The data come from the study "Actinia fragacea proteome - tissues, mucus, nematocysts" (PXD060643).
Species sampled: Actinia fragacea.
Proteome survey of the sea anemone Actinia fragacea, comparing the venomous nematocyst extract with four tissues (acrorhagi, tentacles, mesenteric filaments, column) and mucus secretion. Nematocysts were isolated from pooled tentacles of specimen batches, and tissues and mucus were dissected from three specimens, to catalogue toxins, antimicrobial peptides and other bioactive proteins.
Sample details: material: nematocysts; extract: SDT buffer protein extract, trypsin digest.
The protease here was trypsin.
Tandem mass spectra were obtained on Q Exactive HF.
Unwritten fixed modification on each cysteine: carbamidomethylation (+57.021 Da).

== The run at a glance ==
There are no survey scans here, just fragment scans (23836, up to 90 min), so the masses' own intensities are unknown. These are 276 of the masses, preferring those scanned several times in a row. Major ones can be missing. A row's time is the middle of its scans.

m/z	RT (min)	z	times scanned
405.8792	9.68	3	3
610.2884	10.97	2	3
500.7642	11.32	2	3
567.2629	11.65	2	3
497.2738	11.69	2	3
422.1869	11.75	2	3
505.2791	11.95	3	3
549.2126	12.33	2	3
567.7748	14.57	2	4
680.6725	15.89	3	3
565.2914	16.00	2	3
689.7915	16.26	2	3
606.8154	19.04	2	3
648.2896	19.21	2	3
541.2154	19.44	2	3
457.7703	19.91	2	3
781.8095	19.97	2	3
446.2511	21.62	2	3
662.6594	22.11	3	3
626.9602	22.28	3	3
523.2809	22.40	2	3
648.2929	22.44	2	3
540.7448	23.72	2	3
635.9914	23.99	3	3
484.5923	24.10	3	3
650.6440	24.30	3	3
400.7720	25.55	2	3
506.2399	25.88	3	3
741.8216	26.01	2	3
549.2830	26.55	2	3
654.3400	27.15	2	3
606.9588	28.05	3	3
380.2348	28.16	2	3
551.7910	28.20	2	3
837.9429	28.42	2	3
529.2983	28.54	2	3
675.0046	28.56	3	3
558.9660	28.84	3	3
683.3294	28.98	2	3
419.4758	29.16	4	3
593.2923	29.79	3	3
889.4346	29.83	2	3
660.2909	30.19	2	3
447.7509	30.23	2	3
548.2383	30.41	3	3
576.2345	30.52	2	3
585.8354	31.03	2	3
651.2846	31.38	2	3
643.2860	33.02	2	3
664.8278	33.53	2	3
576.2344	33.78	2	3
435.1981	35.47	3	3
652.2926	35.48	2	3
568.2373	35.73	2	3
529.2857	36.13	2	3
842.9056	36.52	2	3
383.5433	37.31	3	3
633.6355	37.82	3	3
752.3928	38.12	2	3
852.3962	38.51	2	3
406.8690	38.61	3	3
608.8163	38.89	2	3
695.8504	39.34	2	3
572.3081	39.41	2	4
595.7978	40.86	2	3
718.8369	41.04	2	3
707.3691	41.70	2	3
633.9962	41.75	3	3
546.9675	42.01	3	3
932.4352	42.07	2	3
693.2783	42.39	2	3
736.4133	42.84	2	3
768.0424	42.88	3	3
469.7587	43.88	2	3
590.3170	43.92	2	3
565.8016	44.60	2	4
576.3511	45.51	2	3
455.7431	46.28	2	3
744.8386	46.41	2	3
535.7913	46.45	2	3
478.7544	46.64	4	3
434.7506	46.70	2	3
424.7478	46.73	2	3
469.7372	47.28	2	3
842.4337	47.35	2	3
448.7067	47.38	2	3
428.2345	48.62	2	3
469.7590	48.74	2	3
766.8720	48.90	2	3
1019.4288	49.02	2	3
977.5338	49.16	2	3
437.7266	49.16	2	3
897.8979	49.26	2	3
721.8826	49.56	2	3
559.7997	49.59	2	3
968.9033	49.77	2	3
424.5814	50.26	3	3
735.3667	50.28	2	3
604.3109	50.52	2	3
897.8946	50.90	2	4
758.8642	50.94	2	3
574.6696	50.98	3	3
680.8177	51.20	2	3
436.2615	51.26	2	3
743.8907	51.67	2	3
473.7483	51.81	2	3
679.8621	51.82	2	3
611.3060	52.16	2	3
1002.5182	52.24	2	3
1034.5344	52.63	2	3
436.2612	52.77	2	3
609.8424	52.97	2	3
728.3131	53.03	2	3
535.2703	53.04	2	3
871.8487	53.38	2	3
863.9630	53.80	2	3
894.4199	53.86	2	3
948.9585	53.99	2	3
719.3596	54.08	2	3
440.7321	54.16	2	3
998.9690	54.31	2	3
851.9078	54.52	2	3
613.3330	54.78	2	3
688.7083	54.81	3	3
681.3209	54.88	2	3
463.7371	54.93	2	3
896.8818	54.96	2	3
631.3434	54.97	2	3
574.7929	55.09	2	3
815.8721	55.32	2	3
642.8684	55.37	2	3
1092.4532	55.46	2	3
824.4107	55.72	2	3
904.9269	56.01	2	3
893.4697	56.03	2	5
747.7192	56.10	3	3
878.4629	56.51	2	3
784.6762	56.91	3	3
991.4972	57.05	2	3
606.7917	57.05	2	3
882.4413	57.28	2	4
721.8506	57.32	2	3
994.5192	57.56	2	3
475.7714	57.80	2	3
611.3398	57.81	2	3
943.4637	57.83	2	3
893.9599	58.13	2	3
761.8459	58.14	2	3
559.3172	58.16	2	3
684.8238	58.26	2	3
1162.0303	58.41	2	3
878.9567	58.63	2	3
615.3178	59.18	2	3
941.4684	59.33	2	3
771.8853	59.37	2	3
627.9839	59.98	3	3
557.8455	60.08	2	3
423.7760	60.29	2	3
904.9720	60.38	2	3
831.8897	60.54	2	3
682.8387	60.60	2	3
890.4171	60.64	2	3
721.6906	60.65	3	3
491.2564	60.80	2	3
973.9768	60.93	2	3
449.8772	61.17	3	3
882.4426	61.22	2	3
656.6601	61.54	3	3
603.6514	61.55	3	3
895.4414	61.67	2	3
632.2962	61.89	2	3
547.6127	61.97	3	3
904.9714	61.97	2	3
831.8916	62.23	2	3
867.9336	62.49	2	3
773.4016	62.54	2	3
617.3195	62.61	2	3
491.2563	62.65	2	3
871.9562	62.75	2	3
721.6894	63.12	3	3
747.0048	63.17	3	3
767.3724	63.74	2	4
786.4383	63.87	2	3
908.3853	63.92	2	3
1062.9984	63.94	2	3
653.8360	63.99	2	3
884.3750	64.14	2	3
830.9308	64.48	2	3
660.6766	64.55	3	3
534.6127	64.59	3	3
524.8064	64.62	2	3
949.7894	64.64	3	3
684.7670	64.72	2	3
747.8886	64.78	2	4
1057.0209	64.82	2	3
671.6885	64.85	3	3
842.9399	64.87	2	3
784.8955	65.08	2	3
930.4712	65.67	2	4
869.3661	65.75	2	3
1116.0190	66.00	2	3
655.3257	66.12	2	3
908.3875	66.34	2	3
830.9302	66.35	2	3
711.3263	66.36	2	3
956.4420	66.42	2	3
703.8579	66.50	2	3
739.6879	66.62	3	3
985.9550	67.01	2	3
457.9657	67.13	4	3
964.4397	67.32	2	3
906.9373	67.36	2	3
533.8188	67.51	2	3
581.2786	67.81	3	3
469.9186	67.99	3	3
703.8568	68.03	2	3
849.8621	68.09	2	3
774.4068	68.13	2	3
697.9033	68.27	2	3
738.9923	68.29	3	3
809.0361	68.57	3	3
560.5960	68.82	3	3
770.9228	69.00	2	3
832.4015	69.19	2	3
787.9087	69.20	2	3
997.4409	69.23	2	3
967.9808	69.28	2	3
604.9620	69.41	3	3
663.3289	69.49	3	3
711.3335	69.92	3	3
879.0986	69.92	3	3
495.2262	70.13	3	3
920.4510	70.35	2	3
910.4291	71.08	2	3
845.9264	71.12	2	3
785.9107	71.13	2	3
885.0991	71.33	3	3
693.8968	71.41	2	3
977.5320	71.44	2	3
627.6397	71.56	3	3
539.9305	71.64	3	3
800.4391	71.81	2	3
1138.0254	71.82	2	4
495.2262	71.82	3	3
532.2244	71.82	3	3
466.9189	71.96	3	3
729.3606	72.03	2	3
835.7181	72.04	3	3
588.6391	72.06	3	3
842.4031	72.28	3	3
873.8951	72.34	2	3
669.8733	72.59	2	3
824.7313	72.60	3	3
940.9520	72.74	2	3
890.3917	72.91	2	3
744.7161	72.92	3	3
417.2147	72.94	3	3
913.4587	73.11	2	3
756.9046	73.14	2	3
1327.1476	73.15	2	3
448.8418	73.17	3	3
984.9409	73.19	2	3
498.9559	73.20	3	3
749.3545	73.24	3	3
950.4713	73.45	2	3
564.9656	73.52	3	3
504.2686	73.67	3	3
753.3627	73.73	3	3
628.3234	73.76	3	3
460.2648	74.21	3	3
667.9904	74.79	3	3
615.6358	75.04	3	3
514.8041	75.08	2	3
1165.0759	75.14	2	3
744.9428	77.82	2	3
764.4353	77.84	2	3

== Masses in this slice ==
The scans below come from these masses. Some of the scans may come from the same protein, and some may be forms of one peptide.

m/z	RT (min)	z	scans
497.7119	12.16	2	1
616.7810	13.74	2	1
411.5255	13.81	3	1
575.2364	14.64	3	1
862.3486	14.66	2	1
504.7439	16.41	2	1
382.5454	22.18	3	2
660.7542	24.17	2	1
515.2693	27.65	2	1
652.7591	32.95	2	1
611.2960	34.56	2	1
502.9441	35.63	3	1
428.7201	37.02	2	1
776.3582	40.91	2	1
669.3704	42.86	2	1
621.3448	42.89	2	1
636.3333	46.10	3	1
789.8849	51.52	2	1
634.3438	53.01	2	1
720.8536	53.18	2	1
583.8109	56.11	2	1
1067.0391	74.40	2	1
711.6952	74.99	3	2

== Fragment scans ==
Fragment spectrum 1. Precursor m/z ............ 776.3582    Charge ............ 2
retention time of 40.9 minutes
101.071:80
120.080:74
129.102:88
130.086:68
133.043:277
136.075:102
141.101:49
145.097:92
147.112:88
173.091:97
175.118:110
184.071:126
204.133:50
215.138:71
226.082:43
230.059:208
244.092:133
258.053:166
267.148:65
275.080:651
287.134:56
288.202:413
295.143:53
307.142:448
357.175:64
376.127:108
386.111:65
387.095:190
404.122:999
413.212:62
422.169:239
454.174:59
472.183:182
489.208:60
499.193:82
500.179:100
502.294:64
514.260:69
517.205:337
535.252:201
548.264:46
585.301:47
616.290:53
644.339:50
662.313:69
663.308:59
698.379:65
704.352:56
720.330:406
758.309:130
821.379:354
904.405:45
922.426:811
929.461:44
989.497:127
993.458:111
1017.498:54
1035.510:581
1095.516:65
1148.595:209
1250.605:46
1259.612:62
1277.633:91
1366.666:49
Ranked matches:
  CNELLTTGQLDCK (0.99)
Ion assignments: imm Q at 101.071, y1-H2O at 129.102, y1-NH3 at 130.086, a1 at 133.043, y1 at 147.112, LT internal at 215.138, NE-H2O internal at 226.082, NE internal at 244.092, b2-NH3 at 258.053, b2 at 275.080, TGQ internal at 287.134, y2 at 307.142, NEL internal at 357.175, a3 at 376.127, b3-H2O at 386.111, b3-NH3 at 387.095, b3 at 404.122, y3 at 422.169, a4 at 489.208, b4-H2O at 499.193, b4-NH3 at 500.179, b4 at 517.205, y4 at 535.252, y5 at 663.308, y6 at 720.330, y7 at 821.379, y8 at 922.426, y9-H2O at 1017.498, y9 at 1035.510, y10 at 1148.595, y11 at 1277.633
Likely interfering peptide: TAENFYQLATHEK (2+, m/z 776.38): b2 at 173.091, y3 at 413.212, y4 at 514.260, y6 at 698.379, y8 at 989.497, y10 at 1250.605

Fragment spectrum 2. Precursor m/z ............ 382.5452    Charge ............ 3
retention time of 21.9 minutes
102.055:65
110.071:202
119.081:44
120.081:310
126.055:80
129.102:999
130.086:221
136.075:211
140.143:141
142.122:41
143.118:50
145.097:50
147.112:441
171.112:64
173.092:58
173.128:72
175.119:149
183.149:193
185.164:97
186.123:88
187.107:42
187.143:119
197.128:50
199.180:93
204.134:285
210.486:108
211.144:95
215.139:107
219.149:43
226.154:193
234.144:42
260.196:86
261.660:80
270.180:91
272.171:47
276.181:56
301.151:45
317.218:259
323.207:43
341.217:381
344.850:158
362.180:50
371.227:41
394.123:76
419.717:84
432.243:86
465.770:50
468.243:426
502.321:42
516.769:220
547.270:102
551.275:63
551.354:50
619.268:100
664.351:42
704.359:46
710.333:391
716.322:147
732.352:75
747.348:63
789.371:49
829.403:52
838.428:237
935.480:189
Ranked matches:
  IPPKYDDLGK (0.99)
Ion assignments: y1-H2O at 129.102, y1-NH3 at 130.086, imm Y at 136.075, LG-CO internal at 143.118, y1 at 147.112, LG internal at 171.112, a2 at 183.149, y2-H2O at 186.123, y2-NH3 at 187.107, y2 at 204.134, b2 at 211.144, PK internal at 226.154, y3 at 317.218, PPK internal at 323.207, y9+++ at 344.850, YDD internal at 394.123, y7++ at 419.717, y4 at 432.243, y8++ at 468.243, y9++ at 516.769, y5 at 547.270, PKYDD internal at 619.268, y6 at 710.333, PPKYDD internal at 716.322, PKYDDL internal at 732.352, b7 at 829.403, y7 at 838.428, y8 at 935.480

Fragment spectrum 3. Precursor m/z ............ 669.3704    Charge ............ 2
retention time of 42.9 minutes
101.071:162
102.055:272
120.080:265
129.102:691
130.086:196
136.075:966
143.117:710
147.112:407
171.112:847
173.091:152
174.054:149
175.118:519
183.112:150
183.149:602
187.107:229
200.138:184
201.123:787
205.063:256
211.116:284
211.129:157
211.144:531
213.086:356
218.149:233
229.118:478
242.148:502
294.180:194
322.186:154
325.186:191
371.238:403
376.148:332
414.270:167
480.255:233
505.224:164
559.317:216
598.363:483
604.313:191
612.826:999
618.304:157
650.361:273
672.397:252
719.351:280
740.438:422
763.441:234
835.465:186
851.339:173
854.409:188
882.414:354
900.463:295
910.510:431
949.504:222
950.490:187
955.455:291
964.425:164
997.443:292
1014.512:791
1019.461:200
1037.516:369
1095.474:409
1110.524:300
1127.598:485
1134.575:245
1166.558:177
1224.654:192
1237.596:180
Ranked matches:
  IPLNCAAGAVPVR (0.99)
Ion assignments: y1 at 175.118, a2 at 183.149, b2 at 211.144, PLN internal at 325.186, y3 at 371.238, y6 at 598.363, y12-NH3++ at 604.313, y12++ at 612.826, y8 at 740.438, y9 at 900.463, y10 at 1014.512, y11 at 1127.598, y12 at 1224.654
Likely interfering peptide: EVIDYTLDQDK (2+, m/z 669.83): y1 at 147.112, b2 at 229.118, y4 at 505.224, y5 at 618.304, y6 at 719.351, y7 at 882.414, y8 at 997.443, y9 at 1110.524

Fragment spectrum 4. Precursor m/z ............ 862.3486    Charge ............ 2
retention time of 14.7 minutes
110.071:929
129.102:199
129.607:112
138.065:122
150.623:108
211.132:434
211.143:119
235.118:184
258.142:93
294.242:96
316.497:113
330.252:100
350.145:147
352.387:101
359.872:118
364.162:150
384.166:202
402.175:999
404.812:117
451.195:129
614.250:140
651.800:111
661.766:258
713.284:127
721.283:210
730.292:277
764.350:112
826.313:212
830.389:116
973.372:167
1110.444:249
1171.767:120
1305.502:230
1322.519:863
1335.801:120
Ranked matches:
  TYHPDHFTCNSCGK (0.99)
Ion assignments: imm H at 110.071, y1-H2O at 129.102, HP internal at 235.118, HPD internal at 350.145, y3 at 364.162, b3-H2O at 384.166, b3 at 402.175, y4 at 451.195, b5 at 614.250, y11++ at 661.766, y12-H2O++ at 721.283, y12++ at 730.292, y7 at 826.313, y8 at 973.372, y9 at 1110.444, y11-NH3 at 1305.502, y11 at 1322.519

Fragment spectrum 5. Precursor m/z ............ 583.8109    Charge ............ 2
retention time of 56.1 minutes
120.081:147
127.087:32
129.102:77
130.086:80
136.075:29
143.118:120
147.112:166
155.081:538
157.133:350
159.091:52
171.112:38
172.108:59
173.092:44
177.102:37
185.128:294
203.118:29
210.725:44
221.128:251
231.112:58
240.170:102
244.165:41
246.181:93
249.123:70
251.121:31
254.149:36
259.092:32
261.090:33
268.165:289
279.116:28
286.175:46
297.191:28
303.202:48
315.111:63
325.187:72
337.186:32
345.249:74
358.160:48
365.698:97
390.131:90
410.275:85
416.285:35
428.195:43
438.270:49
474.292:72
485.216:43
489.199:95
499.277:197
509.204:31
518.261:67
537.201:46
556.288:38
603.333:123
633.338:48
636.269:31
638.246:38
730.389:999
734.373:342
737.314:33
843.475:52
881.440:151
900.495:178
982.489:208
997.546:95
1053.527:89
Ranked matches:
  LATFMEEVVK (0.99)
Ion assignments: imm F at 120.081, y1-H2O at 129.102, y1-NH3 at 130.086, y1 at 147.112, a2 at 157.133, b2 at 185.128, y2 at 246.181, b3-H2O at 268.165, b3 at 286.175, y3 at 345.249, EEV internal at 358.160, MEE internal at 390.131, y4 at 474.292, MEEV internal at 489.199, TFME internal at 509.204, y9-H2O++ at 518.261, FMEE internal at 537.201, y5 at 603.333, y6 at 734.373, y7 at 881.440, y8 at 982.489, y9 at 1053.527

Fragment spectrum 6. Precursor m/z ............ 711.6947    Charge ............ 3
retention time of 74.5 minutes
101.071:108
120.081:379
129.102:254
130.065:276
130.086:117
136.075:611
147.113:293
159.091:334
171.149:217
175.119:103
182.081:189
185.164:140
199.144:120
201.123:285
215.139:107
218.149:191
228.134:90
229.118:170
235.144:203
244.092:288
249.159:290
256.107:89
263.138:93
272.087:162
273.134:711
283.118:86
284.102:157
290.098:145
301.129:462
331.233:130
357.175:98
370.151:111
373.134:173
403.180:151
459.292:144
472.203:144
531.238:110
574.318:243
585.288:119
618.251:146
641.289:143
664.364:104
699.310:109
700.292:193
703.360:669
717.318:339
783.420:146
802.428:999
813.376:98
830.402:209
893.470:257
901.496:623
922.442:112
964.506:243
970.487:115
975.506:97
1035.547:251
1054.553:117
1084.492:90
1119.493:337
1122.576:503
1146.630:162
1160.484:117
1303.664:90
Ranked matches:
  WTTDNVLSSDIVVEDQIAK (0.99)
Ion assignments: imm Q at 101.071, y1-H2O at 129.102, y1-NH3 at 130.086, y1 at 147.113, imm W at 159.091, y2-NH3 at 201.123, y2 at 218.149, SSD-H2O internal at 272.087, SSD internal at 290.098, y3 at 331.233, DQI internal at 357.175, EDQ internal at 373.134, LSSD internal at 403.180, y4 at 459.292, VEDQ internal at 472.203, y5 at 574.318, b5 at 618.251, b6-H2O at 699.310, b6-NH3 at 700.292, y6 at 703.360, b6 at 717.318, y7 at 802.428, b7-NH3 at 813.376, b7 at 830.402, y8 at 901.496, b10 at 1119.493, y12 at 1303.664
Likely interfering peptide: NWSAAGTAFLDAAK (2+, m/z 711.86): b2 at 301.129, y6 at 664.364, y9 at 893.470, y10 at 964.506, y11 at 1035.547, y12 at 1122.576

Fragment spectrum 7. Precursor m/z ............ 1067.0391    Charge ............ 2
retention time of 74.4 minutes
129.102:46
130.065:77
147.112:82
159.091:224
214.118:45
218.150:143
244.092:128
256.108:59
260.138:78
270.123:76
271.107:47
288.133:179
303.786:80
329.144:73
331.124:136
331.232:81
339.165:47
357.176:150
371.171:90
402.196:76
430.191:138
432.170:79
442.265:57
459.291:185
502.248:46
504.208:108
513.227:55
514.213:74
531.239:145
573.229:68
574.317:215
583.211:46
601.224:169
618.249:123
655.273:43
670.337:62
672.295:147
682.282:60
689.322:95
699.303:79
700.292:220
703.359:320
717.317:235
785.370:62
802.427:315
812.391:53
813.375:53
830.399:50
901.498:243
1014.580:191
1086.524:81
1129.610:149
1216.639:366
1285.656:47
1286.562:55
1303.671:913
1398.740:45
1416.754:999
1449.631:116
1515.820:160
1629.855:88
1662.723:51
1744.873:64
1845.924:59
Same neutral mass as scan 6, in a different charge state and at about the same time. Shared peaks include scan 6's y2, y3, y4, y5, y6, y7, y8 and y12.
Ranked matches:
  WTTDNVLSSDIVVEDQIAK (0.99)
Ion assignments: y1-H2O at 129.102, y1 at 147.112, imm W at 159.091, NV internal at 214.118, y2 at 218.150, a2 at 260.138, b2-H2O at 270.123, b2 at 288.133, DNV internal at 329.144, TDN internal at 331.124, y3 at 331.232, b3-H2O at 371.171, TDNV internal at 430.191, TTDN internal at 432.170, y4-NH3 at 442.265, y4 at 459.291, b4 at 504.208, y5 at 574.317, b5-NH3 at 601.224, b5 at 618.249, a6 at 689.322, b6-H2O at 699.303, b6-NH3 at 700.292, y6 at 703.359, b6 at 717.317, y7 at 802.427, b7-H2O at 812.391, b7-NH3 at 813.375, b7 at 830.399, y8 at 901.498, y9 at 1014.580, y10 at 1129.610, y11 at 1216.639, y12-H2O at 1285.656, y12 at 1303.671, y13-H2O at 1398.740, y13 at 1416.754, y14 at 1515.820, y15 at 1629.855, y17 at 1845.924
Likely interfering peptide: ENLLNVYSDVAEDGTYTTK (2+, m/z 1066.50): b2 at 244.092, b3 at 357.176, y6 at 670.337, y7 at 785.370, y12 at 1286.562, y13 at 1449.631

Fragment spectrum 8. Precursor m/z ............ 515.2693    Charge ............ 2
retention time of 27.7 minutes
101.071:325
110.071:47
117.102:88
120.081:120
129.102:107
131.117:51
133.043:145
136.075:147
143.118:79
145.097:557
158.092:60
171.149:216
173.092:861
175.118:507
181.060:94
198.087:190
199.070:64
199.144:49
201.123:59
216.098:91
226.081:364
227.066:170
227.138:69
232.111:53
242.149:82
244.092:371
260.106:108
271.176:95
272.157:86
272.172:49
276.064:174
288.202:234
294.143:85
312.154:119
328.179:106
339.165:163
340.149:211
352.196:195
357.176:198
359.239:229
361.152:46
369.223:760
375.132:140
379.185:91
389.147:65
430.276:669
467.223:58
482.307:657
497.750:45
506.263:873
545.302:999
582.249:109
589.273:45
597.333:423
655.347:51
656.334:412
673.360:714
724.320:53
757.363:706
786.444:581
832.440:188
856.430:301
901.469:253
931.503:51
Ranked matches:
  QDLQDAALR (0.99)
Ion assignments: a1 at 101.071, y1-NH3 at 158.092, y1 at 175.118, a2 at 216.098, b2-H2O at 226.081, b2-NH3 at 227.066, LQ internal at 242.149, b2 at 244.092, y2-NH3 at 271.176, y2 at 288.202, y6-H2O++ at 328.179, b3-H2O at 339.165, b3-NH3 at 340.149, b3 at 357.176, y3 at 359.239, y4 at 430.276, b4-H2O at 467.223, precursor-H2O++ at 506.263, y5 at 545.302, b5-H2O at 582.249, y6-H2O at 655.347, y6-NH3 at 656.334, y6 at 673.360, b7-H2O at 724.320, y7 at 786.444, y8 at 901.469
Likely interfering peptide: TAVCDIPPR (2+, m/z 514.76): b2 at 173.092, b3 at 272.157, y2 at 272.172, y3 at 369.223, y4 at 482.307, y5 at 597.333, y6 at 757.363, y7 at 856.430

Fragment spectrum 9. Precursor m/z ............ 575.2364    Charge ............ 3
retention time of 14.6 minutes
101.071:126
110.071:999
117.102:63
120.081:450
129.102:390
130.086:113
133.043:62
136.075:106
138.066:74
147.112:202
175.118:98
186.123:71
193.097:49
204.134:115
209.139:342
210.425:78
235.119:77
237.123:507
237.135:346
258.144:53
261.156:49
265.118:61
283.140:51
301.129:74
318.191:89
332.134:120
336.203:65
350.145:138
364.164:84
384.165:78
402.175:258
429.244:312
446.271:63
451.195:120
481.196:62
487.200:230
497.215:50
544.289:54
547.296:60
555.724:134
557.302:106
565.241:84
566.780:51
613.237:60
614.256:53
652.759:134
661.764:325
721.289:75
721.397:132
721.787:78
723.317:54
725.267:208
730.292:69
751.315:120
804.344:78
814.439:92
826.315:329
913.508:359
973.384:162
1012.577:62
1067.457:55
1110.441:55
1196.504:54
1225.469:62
Same neutral mass as scan 4, at another charge and at about the same time. The peaks in common include scan 4's b5, y3, y4, y7, y8, y9, y11++ and y12++.
Ranked matches:
  TYHPDHFTCNSCGK (0.99)
Ion assignments: imm H at 110.071, imm F at 120.081, y1-H2O at 129.102, y1-NH3 at 130.086, imm C(cam) at 133.043, imm Y at 136.075, y1 at 147.112, y2-H2O at 186.123, y2 at 204.134, HP internal at 235.119, a2 at 237.123, b2 at 265.118, YH internal at 301.129, HPD internal at 350.145, y3 at 364.164, b3-H2O at 384.165, b3 at 402.175, y4 at 451.195, y8++ at 487.200, PDHF internal at 497.215, y9++ at 555.724, y5 at 565.241, y10++ at 613.237, b5 at 614.256, y11-H2O++ at 652.759, y11++ at 661.764, y12-H2O++ at 721.289, y12-NH3++ at 721.787, a6 at 723.317, y6 at 725.267, y12++ at 730.292, b6 at 751.315, y7 at 826.315, y8 at 973.384, y9 at 1110.441, y10 at 1225.469

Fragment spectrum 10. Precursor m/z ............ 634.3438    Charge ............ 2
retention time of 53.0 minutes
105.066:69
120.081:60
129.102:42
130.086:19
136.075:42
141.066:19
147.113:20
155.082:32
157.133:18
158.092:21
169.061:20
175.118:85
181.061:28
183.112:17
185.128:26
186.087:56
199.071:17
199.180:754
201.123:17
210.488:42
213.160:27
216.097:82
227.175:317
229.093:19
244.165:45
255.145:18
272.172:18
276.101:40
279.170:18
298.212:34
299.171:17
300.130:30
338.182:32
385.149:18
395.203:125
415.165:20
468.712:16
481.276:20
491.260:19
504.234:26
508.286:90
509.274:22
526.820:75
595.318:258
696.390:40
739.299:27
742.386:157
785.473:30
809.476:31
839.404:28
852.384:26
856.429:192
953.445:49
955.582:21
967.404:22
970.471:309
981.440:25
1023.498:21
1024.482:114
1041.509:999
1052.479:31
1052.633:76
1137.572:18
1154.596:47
Ranked matches:
  LIANNFSLGYR (0.99)
Ion assignments: imm F at 120.081, imm Y at 136.075, IA-CO internal at 157.133, y1-NH3 at 158.092, y1 at 175.118, SL-H2O internal at 183.112, IA internal at 185.128, AN internal at 186.087, a2 at 199.180, SL internal at 201.123, b2 at 227.175, NN internal at 229.093, b3 at 298.212, IAN internal at 299.171, ANN internal at 300.130, y2 at 338.182, y3 at 395.203, y4-NH3 at 491.260, y4 at 508.286, b5-NH3 at 509.274, y5 at 595.318, y6 at 742.386, y7-NH3 at 839.404, y7 at 856.429, y8-NH3 at 953.445, y8 at 970.471, y9-H2O at 1023.498, y9-NH3 at 1024.482, y9 at 1041.509, y10-NH3 at 1137.572, y10 at 1154.596

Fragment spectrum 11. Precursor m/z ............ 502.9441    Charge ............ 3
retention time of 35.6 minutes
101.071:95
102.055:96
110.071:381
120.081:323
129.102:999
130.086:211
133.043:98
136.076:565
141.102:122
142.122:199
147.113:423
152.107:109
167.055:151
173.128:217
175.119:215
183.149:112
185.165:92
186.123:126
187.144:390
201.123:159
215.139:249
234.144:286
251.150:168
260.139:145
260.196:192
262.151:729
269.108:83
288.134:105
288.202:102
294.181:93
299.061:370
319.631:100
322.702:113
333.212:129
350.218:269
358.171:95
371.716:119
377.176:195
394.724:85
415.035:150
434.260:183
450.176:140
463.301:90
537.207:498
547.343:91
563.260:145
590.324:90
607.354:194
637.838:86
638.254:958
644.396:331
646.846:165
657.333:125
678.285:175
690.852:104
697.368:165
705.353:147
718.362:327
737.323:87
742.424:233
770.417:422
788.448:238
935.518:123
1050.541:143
Ranked matches:
  LTGGKDFGSPLTVSK (0.99)
Ion assignments: imm F at 120.081, y1-H2O at 129.102, y1-NH3 at 130.086, y1 at 147.113, a2 at 187.144, b2 at 215.139, y2 at 234.144, y6++ at 322.702, y3 at 333.212, GGKD internal at 358.171, y4 at 434.260, y5 at 547.343, y13-H2O++ at 637.838, y6 at 644.396, y13++ at 646.846, y14++ at 697.368, y8 at 788.448, y9 at 935.518, y10 at 1050.541
Likely interfering peptide: LVHLSGYVTCDSR (3+, m/z 502.92): y1 at 175.119, y2 at 262.151, b3 at 350.218, y3 at 377.176, b4 at 463.301, y4 at 537.207, b6 at 607.354, y5 at 638.254, y6 at 737.323, b7 at 770.417

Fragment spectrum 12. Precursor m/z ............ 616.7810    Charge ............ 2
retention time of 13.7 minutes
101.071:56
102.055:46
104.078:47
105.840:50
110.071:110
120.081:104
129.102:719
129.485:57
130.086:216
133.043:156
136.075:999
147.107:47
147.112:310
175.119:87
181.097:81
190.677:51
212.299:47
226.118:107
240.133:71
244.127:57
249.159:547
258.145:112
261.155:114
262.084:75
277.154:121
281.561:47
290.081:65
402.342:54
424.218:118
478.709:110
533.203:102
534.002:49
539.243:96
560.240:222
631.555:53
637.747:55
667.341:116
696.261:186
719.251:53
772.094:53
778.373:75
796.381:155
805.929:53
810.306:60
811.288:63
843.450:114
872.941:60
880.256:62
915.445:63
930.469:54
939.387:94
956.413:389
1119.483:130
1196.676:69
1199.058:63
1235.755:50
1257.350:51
Ranked matches:
  LYCEKDYNK (0.90)
Ion assignments: imm E at 102.055, y1-H2O at 129.102, y1-NH3 at 130.086, imm C(cam) at 133.043, imm Y at 136.075, y1 at 147.112, EK-H2O internal at 240.133, y2-NH3 at 244.127, a2 at 249.159, EK internal at 258.145, y2 at 261.155, CE-CO internal at 262.084, b2 at 277.154, CE internal at 290.081, y3 at 424.218, y7++ at 478.709, CEKD internal at 533.203, y4 at 539.243, y8++ at 560.240, y5 at 667.341, y6-H2O at 778.373, y6 at 796.381, y7-NH3 at 939.387, y7 at 956.413, y8 at 1119.483

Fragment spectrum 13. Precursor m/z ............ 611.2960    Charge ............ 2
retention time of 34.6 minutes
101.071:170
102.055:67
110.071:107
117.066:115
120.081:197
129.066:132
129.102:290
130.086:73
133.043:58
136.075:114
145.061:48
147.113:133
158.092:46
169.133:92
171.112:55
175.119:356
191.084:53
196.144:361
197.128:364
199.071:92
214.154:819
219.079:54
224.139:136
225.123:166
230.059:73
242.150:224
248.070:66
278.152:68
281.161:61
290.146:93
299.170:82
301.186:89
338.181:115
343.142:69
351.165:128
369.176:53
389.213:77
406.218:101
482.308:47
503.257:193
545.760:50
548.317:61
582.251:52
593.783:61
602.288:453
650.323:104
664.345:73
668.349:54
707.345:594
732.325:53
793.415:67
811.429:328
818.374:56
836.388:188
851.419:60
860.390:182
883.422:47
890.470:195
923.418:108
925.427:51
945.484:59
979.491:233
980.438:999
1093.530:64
Ranked matches:
  QIGSEGFNVDR (0.99)
Ion assignments: a1 at 101.071, imm E at 102.055, GS-CO internal at 117.066, imm F at 120.081, GS internal at 145.061, y1-NH3 at 158.092, IG internal at 171.112, y1 at 175.119, a2 at 214.154, b2-H2O at 224.139, b2-NH3 at 225.123, b2 at 242.150, b3-H2O at 281.161, y2 at 290.146, b3 at 299.170, b4-NH3 at 369.176, y3 at 389.213, y4 at 503.257, precursor-H2O++ at 602.288, y5 at 650.323, y6 at 707.345, y7-H2O at 818.374, y7 at 836.388, y8 at 923.418, y9 at 980.438, y10 at 1093.530

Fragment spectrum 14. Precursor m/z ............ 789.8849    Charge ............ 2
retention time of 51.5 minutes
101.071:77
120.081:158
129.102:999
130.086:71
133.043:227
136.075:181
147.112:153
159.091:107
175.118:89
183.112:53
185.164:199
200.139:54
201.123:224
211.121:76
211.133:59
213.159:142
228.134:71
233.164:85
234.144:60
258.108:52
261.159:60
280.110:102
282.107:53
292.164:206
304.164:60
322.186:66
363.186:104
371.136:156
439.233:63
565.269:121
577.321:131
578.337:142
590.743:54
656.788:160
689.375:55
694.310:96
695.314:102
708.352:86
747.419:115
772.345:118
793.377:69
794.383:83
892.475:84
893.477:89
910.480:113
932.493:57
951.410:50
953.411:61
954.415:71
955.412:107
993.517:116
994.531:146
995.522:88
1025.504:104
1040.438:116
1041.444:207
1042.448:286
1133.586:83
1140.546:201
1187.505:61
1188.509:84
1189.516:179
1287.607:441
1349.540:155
Ranked matches:
  YKFDDYGITLSEK (0.99)
Ion assignments: imm F at 120.081, y1-H2O at 129.102, y1-NH3 at 130.086, imm Y at 136.075, y1 at 147.112, b2 at 292.164, y3 at 363.186, b3 at 439.233, y5 at 577.321, y12++ at 708.352, y7 at 747.419, y8-H2O at 892.475, y8-H2O 13C at 893.477, y8 at 910.480, y9 at 1025.504, y10 at 1140.546, y11 at 1287.607
Likely interfering peptide: EVCFSCVEGGEFR (2+, m/z 788.33): y1 at 175.118, y2 at 322.186, y5 at 565.269, y6 at 694.310, y7 at 793.377, y8 at 953.411, y9 at 1040.438, y10 at 1187.505

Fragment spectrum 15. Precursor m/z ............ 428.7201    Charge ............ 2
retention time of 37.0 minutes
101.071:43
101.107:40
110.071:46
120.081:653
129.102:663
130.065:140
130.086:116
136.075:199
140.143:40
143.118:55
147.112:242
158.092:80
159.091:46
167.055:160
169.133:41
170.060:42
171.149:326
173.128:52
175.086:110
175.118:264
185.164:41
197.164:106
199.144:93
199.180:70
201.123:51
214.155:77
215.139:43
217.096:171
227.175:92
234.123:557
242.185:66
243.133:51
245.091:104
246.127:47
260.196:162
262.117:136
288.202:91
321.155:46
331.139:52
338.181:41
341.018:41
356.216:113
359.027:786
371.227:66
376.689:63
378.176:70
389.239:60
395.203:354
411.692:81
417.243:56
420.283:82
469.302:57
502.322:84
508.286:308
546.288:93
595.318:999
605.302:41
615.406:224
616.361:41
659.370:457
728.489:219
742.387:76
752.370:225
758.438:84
Compared with scan 10, the neutral mass is about 411.25 Da lighter. Shared peaks include scan 10's y1, y2, y3, y4, y5 and y6.
Ranked matches:
  NFSLGYR (0.99)
Ion assignments: imm F at 120.081, imm Y at 136.075, y1-NH3 at 158.092, y1 at 175.118, a2 at 234.123, b2-NH3 at 245.091, b2 at 262.117, a3 at 321.155, b3-H2O at 331.139, y2 at 338.181, y3-NH3 at 378.176, y3 at 395.203, y4 at 508.286, y5 at 595.318, y6 at 742.387

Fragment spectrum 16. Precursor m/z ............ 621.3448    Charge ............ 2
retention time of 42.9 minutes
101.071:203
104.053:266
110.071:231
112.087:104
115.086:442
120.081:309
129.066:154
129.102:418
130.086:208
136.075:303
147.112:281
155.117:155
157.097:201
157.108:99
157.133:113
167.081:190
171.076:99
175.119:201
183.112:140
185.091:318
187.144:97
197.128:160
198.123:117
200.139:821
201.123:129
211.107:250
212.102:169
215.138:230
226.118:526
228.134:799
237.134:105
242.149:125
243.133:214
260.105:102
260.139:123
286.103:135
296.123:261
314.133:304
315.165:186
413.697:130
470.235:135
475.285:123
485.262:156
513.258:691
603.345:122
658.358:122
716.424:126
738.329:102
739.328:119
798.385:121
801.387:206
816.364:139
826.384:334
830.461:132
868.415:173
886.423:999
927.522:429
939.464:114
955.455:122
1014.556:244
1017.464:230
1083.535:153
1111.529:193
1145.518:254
Ranked matches:
  NLSPNLQNLTK (0.99)
Ion assignments: imm Q at 101.071, y1-H2O at 129.102, y1-NH3 at 130.086, y1 at 147.112, a2 at 200.139, b2-NH3 at 211.107, b2 at 228.134, b3 at 315.165, NLQN internal at 470.235, y4 at 475.285, y5 at 603.345, y6 at 716.424, y8 at 927.522, y9 at 1014.556

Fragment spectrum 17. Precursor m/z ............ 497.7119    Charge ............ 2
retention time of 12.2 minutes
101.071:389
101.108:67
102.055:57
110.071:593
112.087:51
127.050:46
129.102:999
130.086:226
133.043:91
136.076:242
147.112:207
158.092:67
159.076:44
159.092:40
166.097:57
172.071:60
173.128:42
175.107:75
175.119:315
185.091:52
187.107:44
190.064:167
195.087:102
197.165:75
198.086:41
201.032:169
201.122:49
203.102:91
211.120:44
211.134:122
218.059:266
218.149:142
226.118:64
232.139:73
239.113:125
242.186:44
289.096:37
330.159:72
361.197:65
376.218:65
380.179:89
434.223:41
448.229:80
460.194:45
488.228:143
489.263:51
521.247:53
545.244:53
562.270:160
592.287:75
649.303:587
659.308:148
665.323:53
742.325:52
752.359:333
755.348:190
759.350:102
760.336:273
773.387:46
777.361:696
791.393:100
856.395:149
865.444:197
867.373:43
Ranked matches:
  GCQSNSWR (0.99)
Ion assignments: imm Q at 101.071, imm R-NH3 at 112.087, imm C(cam) at 133.043, y1-NH3 at 158.092, imm W at 159.092, y1 at 175.119, a2 at 190.064, b2 at 218.059, y2 at 361.197, y6-H2O++ at 380.179, y3 at 448.229, y7-H2O++ at 460.194, y4-NH3 at 545.244, y4 at 562.270, y5 at 649.303, y6-H2O at 759.350, y6-NH3 at 760.336, y6 at 777.361
Likely interfering peptide: KLSSAMSAAK (2+, m/z 497.27): y1 at 147.112, y2 at 218.149, b2 at 242.186, y4 at 376.218, y7 at 665.323, y8 at 752.359, y9 at 865.444

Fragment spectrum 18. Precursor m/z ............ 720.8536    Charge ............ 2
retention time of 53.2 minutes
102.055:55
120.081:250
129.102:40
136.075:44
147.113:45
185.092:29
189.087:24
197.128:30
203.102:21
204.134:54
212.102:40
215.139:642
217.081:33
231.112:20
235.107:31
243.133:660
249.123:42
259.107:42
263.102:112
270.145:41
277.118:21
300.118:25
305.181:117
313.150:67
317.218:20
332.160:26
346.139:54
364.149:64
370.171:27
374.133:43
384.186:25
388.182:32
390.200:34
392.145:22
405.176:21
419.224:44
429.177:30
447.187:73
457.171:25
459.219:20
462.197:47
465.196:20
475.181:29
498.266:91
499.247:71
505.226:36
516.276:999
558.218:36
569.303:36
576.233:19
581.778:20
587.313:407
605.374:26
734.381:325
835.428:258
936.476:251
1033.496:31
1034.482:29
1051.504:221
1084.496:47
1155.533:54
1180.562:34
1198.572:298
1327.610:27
Ranked matches:
  LEFDTTFAPNTGK (0.99)
Ion assignments: imm E at 102.055, imm F at 120.081, y1-H2O at 129.102, y1 at 147.113, TT-H2O internal at 185.092, DT-CO internal at 189.087, TT internal at 203.102, y2 at 204.134, PN internal at 212.102, a2 at 215.139, DT internal at 217.081, TF-H2O internal at 231.112, FD-CO internal at 235.107, b2 at 243.133, TF internal at 249.123, EF-H2O internal at 259.107, FD internal at 263.102, EF internal at 277.118, y3 at 305.181, PNT internal at 313.150, FDT-H2O internal at 346.139, FDT internal at 364.149, PNTG internal at 370.171, EFD-H2O internal at 374.133, APNT internal at 384.186, b3 at 390.200, EFD internal at 392.145, y4 at 419.224, FDTT internal at 465.196, y5-H2O at 498.266, y5-NH3 at 499.247, b4 at 505.226, y5 at 516.276, y6-H2O at 569.303, y6 at 587.313, y7 at 734.381, y8 at 835.428, y9 at 936.476, y10-H2O at 1033.496, y10-NH3 at 1034.482, y10 at 1051.504, y11-H2O at 1180.562, y11 at 1198.572, y12 at 1327.610

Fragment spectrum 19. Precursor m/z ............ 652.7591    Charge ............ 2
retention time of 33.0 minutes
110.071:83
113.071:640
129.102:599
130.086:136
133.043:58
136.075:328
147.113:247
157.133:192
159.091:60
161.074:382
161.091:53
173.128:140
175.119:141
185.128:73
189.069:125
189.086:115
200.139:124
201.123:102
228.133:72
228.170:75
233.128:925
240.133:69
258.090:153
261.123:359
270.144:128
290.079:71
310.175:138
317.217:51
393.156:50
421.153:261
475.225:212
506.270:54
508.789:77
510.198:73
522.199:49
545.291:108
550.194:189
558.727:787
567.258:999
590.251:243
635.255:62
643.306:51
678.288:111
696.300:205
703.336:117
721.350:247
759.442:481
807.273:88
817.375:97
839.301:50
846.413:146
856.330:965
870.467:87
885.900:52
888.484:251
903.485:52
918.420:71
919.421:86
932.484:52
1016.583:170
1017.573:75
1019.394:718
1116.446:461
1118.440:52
Ranked matches:
  GMPYCEPCYK (0.99)
Ion assignments: y1-H2O at 129.102, y1-NH3 at 130.086, imm C(cam) at 133.043, imm Y at 136.075, y1 at 147.113, a2 at 161.074, b2 at 189.069, PY-CO internal at 233.128, PC internal at 258.090, PY internal at 261.123, CE internal at 290.079, y2 at 310.175, PYC internal at 421.153, y7++ at 510.198, PYCE internal at 550.194, y8++ at 558.727, y4 at 567.258, y5-H2O at 678.288, y5 at 696.300, PYCEPC internal at 807.273, y6-NH3 at 839.301, y6 at 856.330, y7 at 1019.394, y8 at 1116.446

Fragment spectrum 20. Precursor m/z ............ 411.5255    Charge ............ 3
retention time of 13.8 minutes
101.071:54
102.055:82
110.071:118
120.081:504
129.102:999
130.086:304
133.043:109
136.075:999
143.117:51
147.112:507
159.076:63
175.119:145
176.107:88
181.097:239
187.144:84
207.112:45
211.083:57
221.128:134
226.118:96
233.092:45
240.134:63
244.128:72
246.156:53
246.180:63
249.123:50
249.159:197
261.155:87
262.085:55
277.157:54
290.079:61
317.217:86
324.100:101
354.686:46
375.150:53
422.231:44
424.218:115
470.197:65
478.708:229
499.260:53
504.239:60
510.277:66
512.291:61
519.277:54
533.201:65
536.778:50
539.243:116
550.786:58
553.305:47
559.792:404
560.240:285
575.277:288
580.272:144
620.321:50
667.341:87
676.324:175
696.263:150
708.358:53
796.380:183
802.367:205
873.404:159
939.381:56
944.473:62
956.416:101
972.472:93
Same neutral mass as scan 12, at another charge and at about the same time. Recurring here: scan 12's y2, y3, y4, y5, y6, y7, y7++ and y8++.
Ranked matches:
  LYCEKDYNK (0.99)
Ion assignments: imm E at 102.055, y1-H2O at 129.102, y1-NH3 at 130.086, imm C(cam) at 133.043, imm Y at 136.075, y1 at 147.112, y2-NH3 at 244.128, a2 at 249.159, y2 at 261.155, b2 at 277.157, y3 at 424.218, y7-NH3++ at 470.197, y7++ at 478.708, CEKD internal at 533.201, y4 at 539.243, y8++ at 560.240, y5 at 667.341, y6 at 796.380, y7-NH3 at 939.381, y7 at 956.416

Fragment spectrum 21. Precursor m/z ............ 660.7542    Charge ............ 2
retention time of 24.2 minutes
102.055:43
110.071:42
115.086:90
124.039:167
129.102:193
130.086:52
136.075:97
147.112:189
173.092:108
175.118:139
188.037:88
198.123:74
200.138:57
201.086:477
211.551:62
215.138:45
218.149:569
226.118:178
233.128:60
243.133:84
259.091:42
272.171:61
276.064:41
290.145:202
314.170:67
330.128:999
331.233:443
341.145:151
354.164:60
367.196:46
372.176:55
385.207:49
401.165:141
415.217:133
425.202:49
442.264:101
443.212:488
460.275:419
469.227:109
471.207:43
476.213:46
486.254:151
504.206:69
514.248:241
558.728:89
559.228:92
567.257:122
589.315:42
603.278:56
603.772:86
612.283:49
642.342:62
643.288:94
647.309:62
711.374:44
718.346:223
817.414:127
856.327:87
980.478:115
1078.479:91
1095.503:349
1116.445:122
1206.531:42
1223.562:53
Compared with scan 19, the neutral mass is about 15.99 Da heavier. Recurring here: scan 19's y1, y4, y6, y8 and y8++.
Ranked matches:
  GM[+15.9949]PYCEPCYK (0.90)
Ion assignments: imm E at 102.055, y1-H2O at 129.102, y1-NH3 at 130.086, imm Y at 136.075, y1 at 147.112, y8++ at 558.728, y8++ 13C at 559.228, y4 at 567.257, y6 at 856.327, y8 at 1116.445

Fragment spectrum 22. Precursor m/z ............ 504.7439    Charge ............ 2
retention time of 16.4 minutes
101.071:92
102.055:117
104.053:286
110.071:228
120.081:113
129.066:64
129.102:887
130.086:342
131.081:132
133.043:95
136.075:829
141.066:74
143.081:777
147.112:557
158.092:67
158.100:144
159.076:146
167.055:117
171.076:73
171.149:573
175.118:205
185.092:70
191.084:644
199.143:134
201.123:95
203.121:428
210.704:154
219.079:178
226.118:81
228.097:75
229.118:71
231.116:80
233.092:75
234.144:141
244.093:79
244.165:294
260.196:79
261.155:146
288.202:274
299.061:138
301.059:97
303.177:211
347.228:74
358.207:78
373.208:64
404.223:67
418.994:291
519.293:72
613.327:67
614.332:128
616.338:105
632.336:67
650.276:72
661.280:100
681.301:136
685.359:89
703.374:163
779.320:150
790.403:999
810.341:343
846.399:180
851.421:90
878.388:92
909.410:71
Ranked matches:
  VVECYNPK (0.99)
Ion assignments: imm E at 102.055, y1-H2O at 129.102, y1-NH3 at 130.086, imm C(cam) at 133.043, imm Y at 136.075, y1 at 147.112, a2 at 171.149, b2 at 199.143, y2 at 244.165, y3 at 358.207, y5 at 681.301, y6 at 810.341, y7 at 909.410

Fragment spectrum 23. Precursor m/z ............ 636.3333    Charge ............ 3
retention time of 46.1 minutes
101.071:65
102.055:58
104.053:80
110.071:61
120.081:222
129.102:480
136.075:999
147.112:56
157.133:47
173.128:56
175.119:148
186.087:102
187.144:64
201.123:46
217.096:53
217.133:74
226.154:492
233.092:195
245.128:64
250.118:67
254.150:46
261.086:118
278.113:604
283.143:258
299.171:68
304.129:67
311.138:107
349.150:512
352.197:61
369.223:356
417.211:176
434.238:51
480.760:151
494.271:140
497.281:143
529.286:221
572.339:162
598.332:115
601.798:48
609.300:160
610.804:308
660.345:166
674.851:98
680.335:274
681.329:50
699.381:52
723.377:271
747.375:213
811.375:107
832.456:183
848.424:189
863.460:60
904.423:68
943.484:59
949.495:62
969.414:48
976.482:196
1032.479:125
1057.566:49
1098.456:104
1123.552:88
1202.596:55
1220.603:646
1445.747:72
Ranked matches:
  YNAIPKPFGATSYQPPR (0.99)
Ion assignments: imm Q at 101.071, imm F at 120.081, imm Y at 136.075, y1 at 175.119, NA internal at 186.087, PF-CO internal at 217.133, PK internal at 226.154, PF internal at 245.128, a2 at 250.118, b2-NH3 at 261.086, b2 at 278.113, NAI internal at 299.171, b3 at 349.150, y3-NH3 at 352.197, y3 at 369.223, y4 at 497.281, PKPFGA internal at 598.332, y11-H2O++ at 601.798, y11++ at 610.804, y5 at 660.345, y12++ at 674.851, y13++ at 723.377, y6 at 747.375, y7 at 848.424, y16-H2O++ at 863.460, y9 at 976.482, y10 at 1123.552, y11-H2O at 1202.596, y11 at 1220.603, y13 at 1445.747

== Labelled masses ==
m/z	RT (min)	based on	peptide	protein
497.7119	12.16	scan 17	GCQSNSWR	Uncharacterized protein LOC116294269 (A0A6P8HYE6)
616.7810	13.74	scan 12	LYCEKDYNK	PDZ and LIM domain protein 5-like isoform X2 (A0A6P8J3P7)
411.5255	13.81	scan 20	LYCEKDYNK	PDZ and LIM domain protein 5-like isoform X2 (A0A6P8J3P7)
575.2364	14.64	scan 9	TYHPDHFTCNSCGK	PDZ and LIM domain protein 5-like isoform X2 (A0A6P8J3P7)
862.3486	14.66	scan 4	TYHPDHFTCNSCGK	PDZ and LIM domain protein 5-like isoform X2 (A0A6P8J3P7)
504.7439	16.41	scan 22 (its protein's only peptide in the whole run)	VVECYNPK	Kelch-like protein 12 (A0A6P8IXQ6) (rests on one peptide)
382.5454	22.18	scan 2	IPPKYDDLGK	Voltage-dependent anion-selective channel protein 2-like (A0A6P8ICS7)
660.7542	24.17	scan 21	GM[+15.9949]PYCEPCYK	PDZ and LIM domain protein 5-like isoform X2 (A0A6P8J3P7)
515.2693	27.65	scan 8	QDLQDAALR	Large ribosomal subunit protein eL28 (A0A6P8HSX0)
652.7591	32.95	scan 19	GMPYCEPCYK	PDZ and LIM domain protein 5-like isoform X2 (A0A6P8J3P7)
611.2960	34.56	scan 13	QIGSEGFNVDR	PDZ and LIM domain protein 5-like isoform X2 (A0A6P8J3P7)
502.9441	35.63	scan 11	LTGGKDFGSPLTVSK	PDZ and LIM domain protein 5-like isoform X2 (A0A6P8J3P7)
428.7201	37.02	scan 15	NFSLGYR	Voltage-dependent anion-selective channel protein 2-like (A0A6P8ICS7)
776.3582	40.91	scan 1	CNELLTTGQLDCK	Uncharacterized protein LOC116294269 (A0A6P8HYE6)
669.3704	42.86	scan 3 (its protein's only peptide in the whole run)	IPLNCAAGAVPVR	Microfibrillar-associated protein 1-like (A0A6P8I0Z0) (rests on one peptide)
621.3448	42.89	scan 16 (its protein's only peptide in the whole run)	NLSPNLQNLTK	AP-3 complex subunit sigma-1-like (A0A6P8HVQ7) (rests on one peptide)
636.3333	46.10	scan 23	YNAIPKPFGATSYQPPR	PDZ and LIM domain protein 5-like isoform X2 (A0A6P8J3P7)
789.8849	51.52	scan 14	YKFDDYGITLSEK	Voltage-dependent anion-selective channel protein 2-like (A0A6P8ICS7)
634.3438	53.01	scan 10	LIANNFSLGYR	Voltage-dependent anion-selective channel protein 2-like (A0A6P8ICS7)
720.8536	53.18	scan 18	LEFDTTFAPNTGK	Voltage-dependent anion-selective channel protein 2-like (A0A6P8ICS7)
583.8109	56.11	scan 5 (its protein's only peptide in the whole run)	LATFMEEVVK	4a-hydroxytetrahydrobiopterin dehydratase (A0A6P8H3V6) (rests on one peptide)
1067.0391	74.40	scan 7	WTTDNVLSSDIVVEDQIAK	Voltage-dependent anion-selective channel protein 2-like (A0A6P8ICS7)
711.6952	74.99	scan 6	WTTDNVLSSDIVVEDQIAK	Voltage-dependent anion-selective channel protein 2-like (A0A6P8ICS7)

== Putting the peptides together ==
- Scans 1 and 17: 2 peptides of Uncharacterized protein LOC116294269 (LOC116294269, A0A6P8HYE6, Actinia tenebrosa). These scans cover residues 145-157 and 224-231 of its 249 residues.
- Scans 2, 6, 7, 10, 14, 15 and 18: 6 peptides of Voltage-dependent anion-selective channel protein 2-like (LOC116298539, A0A6P8ICS7, Actinia tenebrosa). These scans cover residues 4-13, 63-94, 98-110 and 165-175 of its 284 residues.
- Scans 4, 9, 11, 12, 13, 19, 20, 21 and 23: 6 peptides of PDZ and LIM domain protein 5-like isoform X2 (LOC116308055, A0A6P8J3P7, Actinia tenebrosa). These scans cover residues 22-36, 113-129, 458-466 and 490-524 of its 586 residues.